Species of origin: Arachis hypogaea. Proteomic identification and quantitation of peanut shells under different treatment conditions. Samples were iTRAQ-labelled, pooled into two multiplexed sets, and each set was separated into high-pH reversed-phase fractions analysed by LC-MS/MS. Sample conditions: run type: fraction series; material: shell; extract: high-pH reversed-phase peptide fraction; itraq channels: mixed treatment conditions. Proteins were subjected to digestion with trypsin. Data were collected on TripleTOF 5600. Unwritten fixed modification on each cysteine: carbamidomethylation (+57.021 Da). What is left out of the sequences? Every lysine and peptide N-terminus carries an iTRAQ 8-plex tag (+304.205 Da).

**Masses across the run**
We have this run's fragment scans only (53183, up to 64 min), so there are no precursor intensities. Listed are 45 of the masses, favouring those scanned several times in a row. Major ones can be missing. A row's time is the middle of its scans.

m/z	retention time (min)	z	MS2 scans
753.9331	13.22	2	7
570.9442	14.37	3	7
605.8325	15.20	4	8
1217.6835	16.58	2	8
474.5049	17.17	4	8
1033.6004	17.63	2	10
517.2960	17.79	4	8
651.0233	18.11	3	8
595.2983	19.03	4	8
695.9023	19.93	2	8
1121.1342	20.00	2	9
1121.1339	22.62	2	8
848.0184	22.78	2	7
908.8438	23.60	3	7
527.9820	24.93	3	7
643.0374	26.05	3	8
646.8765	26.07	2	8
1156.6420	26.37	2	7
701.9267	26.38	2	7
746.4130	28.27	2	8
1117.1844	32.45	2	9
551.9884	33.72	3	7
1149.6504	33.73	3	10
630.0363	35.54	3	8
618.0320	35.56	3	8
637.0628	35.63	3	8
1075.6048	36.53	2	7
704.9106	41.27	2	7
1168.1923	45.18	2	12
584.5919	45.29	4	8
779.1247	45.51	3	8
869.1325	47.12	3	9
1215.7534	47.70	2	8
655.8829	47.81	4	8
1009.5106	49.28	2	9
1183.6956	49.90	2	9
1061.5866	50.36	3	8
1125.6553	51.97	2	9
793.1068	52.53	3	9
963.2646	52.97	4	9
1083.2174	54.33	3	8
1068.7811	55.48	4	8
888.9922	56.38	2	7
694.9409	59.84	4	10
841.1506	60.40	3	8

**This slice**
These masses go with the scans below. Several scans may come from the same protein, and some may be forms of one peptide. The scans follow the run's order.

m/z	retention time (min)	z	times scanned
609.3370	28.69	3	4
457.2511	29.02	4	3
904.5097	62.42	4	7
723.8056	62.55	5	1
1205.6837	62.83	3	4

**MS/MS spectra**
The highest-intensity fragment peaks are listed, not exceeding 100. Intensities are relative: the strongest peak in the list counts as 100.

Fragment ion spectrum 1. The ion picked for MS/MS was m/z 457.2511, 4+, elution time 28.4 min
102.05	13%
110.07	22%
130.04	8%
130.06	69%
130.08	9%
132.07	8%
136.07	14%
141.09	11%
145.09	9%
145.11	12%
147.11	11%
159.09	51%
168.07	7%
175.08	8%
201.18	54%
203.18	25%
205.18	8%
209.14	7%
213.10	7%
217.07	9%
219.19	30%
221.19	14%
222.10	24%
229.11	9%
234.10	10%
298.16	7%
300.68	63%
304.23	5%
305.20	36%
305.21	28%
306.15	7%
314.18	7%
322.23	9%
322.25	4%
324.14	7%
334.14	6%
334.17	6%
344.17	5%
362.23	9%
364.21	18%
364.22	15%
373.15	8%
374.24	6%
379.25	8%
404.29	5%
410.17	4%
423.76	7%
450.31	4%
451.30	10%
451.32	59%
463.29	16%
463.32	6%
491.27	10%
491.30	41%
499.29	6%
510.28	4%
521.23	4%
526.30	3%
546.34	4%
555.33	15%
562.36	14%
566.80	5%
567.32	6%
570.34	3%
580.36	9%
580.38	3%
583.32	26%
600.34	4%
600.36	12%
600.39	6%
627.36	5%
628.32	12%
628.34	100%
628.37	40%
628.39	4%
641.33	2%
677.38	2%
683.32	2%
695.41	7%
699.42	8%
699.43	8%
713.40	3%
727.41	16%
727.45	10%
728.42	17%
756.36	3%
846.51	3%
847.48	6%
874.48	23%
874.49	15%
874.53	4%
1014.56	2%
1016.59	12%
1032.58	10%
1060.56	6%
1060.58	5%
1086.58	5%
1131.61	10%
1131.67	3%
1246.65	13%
Labelled peaks:
364.21	b3++
373.15	int. WAD
451.32	y1+
463.29	a1+
491.30	b1+
562.36	y2-H2O+
580.36	y2+
600.36	a2+
628.34	b2+
677.38	y3-H2O+
699.42	a3+
727.41	b3+
874.49	b4+
1060.56	b5+
1131.61	b6+
1246.65	b7+
Sequence: WHVFWADEK, probability 99%

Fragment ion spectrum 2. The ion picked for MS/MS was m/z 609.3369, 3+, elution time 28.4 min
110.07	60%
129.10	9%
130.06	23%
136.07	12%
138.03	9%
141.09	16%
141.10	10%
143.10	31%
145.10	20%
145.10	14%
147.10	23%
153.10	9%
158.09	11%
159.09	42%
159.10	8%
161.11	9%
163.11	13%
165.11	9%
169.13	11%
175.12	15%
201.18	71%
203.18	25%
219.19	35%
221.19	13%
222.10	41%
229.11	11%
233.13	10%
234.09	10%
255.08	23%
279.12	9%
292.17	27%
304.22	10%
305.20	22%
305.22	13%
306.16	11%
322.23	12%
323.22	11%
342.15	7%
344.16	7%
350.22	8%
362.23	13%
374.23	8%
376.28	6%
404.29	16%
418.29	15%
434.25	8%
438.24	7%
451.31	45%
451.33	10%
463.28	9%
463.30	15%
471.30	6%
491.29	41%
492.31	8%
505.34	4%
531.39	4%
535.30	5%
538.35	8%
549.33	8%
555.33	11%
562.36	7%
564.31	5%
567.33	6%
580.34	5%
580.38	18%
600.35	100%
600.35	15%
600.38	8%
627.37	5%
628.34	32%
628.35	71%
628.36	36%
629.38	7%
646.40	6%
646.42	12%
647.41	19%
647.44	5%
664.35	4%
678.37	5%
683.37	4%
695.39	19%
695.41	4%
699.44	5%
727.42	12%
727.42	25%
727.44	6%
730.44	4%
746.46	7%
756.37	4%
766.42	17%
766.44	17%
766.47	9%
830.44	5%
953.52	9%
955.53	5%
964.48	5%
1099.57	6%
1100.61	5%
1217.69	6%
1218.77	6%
The same neutral mass as scan 1, in a different charge state and at about the same time. Shared peaks include scan 1's b1+, b2+, b3+ and y1+.
Labelled peaks:
451.31	y1+
463.30	a1+
491.29	b1+
562.36	y2-H2O+
600.35	a2+
628.35	b2+
678.37	y3-NH3+
695.39	y3+
727.42	b3+
766.42	y4+
1099.57	y6+
Sequence: WHVFWADEK, probability 99%

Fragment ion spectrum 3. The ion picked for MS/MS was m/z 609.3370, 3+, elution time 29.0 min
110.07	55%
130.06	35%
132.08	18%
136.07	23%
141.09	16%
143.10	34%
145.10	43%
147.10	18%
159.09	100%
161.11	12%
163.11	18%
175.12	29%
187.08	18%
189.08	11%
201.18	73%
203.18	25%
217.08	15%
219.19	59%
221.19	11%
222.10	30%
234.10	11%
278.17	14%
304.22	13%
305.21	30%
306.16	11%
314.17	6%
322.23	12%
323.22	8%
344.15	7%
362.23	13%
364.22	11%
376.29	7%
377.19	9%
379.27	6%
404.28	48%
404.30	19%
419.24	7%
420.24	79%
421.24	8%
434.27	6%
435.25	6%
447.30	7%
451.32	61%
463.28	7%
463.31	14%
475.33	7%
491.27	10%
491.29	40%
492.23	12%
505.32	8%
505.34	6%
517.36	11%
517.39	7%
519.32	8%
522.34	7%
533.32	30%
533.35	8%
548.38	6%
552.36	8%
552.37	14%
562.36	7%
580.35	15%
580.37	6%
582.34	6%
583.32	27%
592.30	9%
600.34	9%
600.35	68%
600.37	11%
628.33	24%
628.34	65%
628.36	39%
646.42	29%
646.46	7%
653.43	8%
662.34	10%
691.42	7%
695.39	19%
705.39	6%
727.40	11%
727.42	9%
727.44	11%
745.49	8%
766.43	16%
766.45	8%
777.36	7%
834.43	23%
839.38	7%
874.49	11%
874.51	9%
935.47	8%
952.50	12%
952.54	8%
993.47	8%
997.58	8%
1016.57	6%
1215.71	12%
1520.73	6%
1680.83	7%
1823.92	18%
Same precursor as scan 2. Recurring here: scan 2's b1+, b2+, b3+, y1+, y3+ and y4+.
Labelled peaks:
364.22	b3++
451.32	y1+
491.29	b1+
580.35	y2+
600.35	a2+
628.34	b2+
695.39	y3+
727.42	b3+
766.43	y4+
874.49	b4+
935.47	y5-NH3+
952.50	y5+
Sequence: WHVFWADEK, probability 99%

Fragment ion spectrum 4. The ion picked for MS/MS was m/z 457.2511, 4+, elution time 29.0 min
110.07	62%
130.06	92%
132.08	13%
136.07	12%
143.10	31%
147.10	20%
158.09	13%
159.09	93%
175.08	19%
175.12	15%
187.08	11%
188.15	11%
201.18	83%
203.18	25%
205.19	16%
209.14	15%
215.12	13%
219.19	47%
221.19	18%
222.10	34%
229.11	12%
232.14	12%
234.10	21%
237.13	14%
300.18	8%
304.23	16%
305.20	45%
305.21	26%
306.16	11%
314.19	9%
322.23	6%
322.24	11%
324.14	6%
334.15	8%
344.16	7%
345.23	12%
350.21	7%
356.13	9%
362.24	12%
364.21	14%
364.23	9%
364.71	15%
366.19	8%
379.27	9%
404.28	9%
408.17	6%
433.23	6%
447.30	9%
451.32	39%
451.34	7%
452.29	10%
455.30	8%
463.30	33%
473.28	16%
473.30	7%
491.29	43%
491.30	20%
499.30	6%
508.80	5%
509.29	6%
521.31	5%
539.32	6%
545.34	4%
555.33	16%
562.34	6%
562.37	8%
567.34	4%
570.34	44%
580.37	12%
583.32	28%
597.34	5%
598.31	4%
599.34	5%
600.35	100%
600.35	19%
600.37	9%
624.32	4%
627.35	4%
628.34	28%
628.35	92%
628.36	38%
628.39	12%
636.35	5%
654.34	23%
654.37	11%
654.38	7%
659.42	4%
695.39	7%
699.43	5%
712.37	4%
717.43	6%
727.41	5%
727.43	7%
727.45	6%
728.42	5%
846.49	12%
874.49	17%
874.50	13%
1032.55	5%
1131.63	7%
Same precursor as scan 1. The peaks in common include scan 1's b1+, b2+, b3+, b3++, b4+, b6+, y1+ and y2+.
Labelled peaks:
364.21	b3++
451.32	y1+
463.30	a1+
491.29	b1+
562.34	y2-H2O+
580.37	y2+
600.35	a2+
628.35	b2+
695.39	y3+
699.43	a3+
727.41	b3+
846.49	a4+
874.49	b4+
1131.63	b6+
Sequence: WHVFWADEK, probability 99%

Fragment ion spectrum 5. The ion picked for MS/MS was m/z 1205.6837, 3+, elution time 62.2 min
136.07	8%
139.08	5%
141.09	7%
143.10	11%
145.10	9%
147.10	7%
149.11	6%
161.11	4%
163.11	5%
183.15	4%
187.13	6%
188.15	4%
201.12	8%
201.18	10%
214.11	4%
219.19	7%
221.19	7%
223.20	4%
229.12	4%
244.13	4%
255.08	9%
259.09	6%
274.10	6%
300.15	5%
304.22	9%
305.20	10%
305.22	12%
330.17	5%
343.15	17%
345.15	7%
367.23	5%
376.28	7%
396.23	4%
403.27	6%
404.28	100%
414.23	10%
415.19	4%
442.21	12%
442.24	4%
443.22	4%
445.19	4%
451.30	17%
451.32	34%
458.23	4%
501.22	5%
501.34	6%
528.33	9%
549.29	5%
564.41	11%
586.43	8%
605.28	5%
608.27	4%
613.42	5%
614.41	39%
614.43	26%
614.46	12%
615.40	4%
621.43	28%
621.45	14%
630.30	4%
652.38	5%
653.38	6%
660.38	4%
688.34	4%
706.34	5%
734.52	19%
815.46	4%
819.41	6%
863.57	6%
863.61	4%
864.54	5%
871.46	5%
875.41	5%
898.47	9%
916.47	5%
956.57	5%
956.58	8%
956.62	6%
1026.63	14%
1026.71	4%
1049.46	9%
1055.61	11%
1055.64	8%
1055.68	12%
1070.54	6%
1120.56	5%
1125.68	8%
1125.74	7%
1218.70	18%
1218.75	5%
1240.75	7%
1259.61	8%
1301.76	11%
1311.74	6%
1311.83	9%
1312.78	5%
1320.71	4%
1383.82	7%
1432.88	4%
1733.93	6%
Labelled peaks:
136.07	Imm-Y
305.22	cleaved tag
330.17	int. TID
343.15	int. PMN
376.28	a1+
404.28	b1+
442.21	int. PMNV
451.32	y1+
501.34	b2+
564.41	y2+
586.43	a3+
605.28	int. PMNVY
614.41	b3+
621.43	y3+
734.52	y4+
863.57	y5+
956.57	b6+
1026.63	y6+
1055.61	b7+
1125.68	y7+
1218.70	b8+
1311.74	y9+
1733.93	b13+
Sequence: VPIPMNVYTIDDALSADIAADVYEIGIK, probability 99%

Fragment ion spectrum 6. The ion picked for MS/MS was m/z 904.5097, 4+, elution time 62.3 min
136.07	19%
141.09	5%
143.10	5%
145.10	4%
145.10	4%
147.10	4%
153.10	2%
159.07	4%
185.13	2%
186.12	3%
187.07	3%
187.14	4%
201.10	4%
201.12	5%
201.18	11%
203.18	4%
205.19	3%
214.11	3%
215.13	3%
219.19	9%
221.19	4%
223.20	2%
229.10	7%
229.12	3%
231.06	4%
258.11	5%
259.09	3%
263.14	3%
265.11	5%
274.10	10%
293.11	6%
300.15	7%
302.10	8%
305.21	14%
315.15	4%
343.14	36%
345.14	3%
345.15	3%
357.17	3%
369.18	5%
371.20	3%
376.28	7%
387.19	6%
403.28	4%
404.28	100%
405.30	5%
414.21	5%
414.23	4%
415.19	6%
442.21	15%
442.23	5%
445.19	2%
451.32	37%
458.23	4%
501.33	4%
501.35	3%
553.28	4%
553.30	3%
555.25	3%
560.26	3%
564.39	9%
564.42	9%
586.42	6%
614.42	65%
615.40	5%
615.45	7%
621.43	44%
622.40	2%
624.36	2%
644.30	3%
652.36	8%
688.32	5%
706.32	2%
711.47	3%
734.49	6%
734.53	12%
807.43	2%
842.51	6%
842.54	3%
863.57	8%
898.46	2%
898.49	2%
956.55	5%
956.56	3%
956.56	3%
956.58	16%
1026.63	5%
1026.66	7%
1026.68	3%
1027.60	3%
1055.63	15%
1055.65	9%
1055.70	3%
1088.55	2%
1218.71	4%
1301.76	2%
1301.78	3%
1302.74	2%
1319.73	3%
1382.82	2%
Same neutral mass as scan 5, in a different charge state and at about the same time. Recurring here: scan 5's b1+, b2+, b3+, b6+, b7+, y1+, y3+ and y6+.
Labelled peaks:
229.12	int. ID
231.06	int. DD
263.14	int. VY
274.10	int. SAD
293.11	int. YE
300.15	int. DAL
343.14	int. PMN
371.20	int. ADIA
376.28	a1+
387.19	int. DALS
404.28	b1+
442.21	int. PMNV
451.32	y1+
501.33	b2+
553.28	int. PIPMN
564.39	y2+
586.42	a3+
614.42	b3+
621.43	y3+
706.32	int. PMNVYT
711.47	b4+
734.49	y4+
842.51	b5+
956.56	b6+
1026.63	y6+
1055.63	b7+
1319.73	b9+
Sequence: VPIPMNVYTIDDALSADIAADVYEIGIK, probability 90%

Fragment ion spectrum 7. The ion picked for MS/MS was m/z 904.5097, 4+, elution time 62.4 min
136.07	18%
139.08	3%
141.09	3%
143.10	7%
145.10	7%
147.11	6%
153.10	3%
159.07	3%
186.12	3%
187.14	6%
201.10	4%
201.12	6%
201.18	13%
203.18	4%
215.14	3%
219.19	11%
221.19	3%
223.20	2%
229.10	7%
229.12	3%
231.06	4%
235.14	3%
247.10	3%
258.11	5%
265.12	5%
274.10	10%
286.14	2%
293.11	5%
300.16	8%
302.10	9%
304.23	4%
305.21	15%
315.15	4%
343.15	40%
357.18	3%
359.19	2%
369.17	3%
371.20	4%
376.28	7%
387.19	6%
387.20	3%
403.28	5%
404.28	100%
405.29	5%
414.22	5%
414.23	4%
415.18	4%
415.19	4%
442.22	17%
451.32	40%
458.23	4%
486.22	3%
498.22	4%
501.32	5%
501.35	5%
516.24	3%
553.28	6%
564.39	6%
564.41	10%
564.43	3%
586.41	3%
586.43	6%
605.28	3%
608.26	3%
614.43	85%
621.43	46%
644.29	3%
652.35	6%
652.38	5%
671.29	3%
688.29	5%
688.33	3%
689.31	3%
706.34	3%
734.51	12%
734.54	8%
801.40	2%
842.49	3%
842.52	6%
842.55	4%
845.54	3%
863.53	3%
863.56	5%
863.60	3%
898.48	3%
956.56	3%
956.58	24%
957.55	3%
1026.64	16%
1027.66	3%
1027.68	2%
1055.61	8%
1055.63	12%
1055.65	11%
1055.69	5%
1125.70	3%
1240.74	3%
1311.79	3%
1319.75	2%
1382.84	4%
Same precursor as scan 6 and at about the same time. Shared peaks include scan 6's b5+, b6+, b7+, b9+, y1+, y3+, y4+ and y6+.
Labelled peaks:
229.12	int. ID
293.11	int. YE
300.16	int. DAL
343.15	int. PMN
371.20	int. ADIA
376.28	a1+
404.28	b1+
442.22	int. PMNV
451.32	y1+
501.35	b2+
553.28	int. PIPMN
564.41	y2+
586.43	a3+
605.28	int. PMNVY
614.43	b3+
621.43	y3+
652.35	int. PIPMNV
734.51	y4+
842.52	b5+
845.54	y5-H2O+
863.56	y5+
956.56	b6+
1026.64	y6+
1055.63	b7+
1125.70	y7+
1240.74	y8+
1319.75	b9+
Sequence: VPIPMNVYTIDDALSADIAADVYEIGIK, probability 90%

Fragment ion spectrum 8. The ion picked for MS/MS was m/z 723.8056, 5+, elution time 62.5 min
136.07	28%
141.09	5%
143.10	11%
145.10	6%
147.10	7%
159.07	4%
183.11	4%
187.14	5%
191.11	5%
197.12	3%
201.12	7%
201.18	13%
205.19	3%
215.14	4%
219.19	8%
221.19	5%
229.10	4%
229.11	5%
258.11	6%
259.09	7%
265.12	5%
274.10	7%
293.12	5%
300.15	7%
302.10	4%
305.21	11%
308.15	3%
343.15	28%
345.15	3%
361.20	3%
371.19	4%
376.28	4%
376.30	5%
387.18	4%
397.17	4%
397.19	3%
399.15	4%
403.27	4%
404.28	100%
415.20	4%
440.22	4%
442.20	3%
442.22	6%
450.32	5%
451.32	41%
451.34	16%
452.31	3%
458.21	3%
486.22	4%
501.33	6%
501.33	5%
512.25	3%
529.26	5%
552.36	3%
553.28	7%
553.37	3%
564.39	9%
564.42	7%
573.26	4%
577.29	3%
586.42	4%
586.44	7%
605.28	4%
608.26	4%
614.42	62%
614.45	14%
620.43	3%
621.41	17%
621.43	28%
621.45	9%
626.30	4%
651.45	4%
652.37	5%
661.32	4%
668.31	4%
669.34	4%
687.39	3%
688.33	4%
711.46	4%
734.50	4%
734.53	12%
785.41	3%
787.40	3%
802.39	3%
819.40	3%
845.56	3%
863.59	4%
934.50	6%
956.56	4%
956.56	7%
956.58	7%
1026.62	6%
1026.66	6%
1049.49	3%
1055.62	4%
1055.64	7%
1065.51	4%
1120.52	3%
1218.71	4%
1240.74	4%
Same neutral mass as scan 6, in a different charge state and at about the same time. Shared peaks include scan 6's b4+, b6+, b7+, y1+, y2+, y3+, y4+ and y6+.
Labelled peaks:
274.10	int. SAD
300.15	int. DAL
302.10	int. DDA
305.21	cleaved tag
371.19	int. ADIA
387.18	int. DALS
404.28	b1+
451.32	y1+
501.33	b2+
553.28	int. PIPMN
564.39	y2+
586.42	a3+
614.42	b3+
621.43	y3+
711.46	b4+
734.50	y4+
956.56	b6+
1026.62	y6+
1055.62	b7+
Sequence: VPIPMNVYTIDDALSADIAADVYEIGIK, probability 90%

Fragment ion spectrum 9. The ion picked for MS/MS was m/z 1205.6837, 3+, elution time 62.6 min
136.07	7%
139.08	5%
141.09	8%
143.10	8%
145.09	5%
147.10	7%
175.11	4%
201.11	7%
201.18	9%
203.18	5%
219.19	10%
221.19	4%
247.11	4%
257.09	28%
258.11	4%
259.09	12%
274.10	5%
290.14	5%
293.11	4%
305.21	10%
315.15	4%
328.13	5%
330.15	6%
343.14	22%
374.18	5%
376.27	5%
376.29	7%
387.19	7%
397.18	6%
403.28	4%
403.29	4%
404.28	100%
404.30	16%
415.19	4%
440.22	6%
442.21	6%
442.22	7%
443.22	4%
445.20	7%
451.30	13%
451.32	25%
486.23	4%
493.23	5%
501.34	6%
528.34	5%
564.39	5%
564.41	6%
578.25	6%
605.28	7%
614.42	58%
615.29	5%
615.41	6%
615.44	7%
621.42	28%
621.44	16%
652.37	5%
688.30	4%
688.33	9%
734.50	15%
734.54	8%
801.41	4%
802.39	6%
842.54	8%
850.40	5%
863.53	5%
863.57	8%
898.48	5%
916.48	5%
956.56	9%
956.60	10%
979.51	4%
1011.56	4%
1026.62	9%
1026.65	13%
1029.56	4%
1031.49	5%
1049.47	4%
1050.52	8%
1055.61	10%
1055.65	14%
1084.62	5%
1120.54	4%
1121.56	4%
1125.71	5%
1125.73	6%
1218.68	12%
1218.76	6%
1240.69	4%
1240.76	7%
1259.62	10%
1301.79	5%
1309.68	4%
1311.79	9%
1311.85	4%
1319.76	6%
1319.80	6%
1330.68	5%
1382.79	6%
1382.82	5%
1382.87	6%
Same precursor as scan 5 and at about the same time. The peaks in common include scan 5's b3+, b6+, b7+, b8+, y1+, y2+, y3+ and y6+.
Labelled peaks:
258.11	int. AAD
343.14	int. PMN
376.29	a1+
387.19	int. DALS
404.28	b1+
415.19	int. IDDA
442.21	int. PMNV
451.32	y1+
493.23	int. YTID
501.34	b2+
564.41	y2+
614.42	b3+
621.42	y3+
734.50	y4+
956.56	b6+
1026.62	y6+
1055.61	b7+
1218.68	b8+
1240.69	y8+
1319.76	b9+
1382.79	y10+
Sequence: VPIPMNVYTIDDALSADIAADVYEIGIK, probability 99%

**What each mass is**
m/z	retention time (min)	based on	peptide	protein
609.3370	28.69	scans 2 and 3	WHVFWADEK	Probable 6-phosphogluconolactonase (A0A445BSF3)
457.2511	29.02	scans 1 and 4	WHVFWADEK	Probable 6-phosphogluconolactonase (A0A445BSF3)
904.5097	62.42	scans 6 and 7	VPIPMNVYTIDDALSADIAADVYEIGIK	Probable 6-phosphogluconolactonase (A0A445BSF3)
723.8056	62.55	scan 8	VPIPMNVYTIDDALSADIAADVYEIGIK	Probable 6-phosphogluconolactonase (A0A445BSF3)
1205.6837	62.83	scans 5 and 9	VPIPMNVYTIDDALSADIAADVYEIGIK	Probable 6-phosphogluconolactonase (A0A445BSF3)

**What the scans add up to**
- Scans 1, 2, 3, 4, 5, 6, 7, 8 and 9: 2 peptides of Probable 6-phosphogluconolactonase (Ahy_A08g037935, A0A445BSF3). These scans cover residues 136-144 and 166-193 of its 323 residues.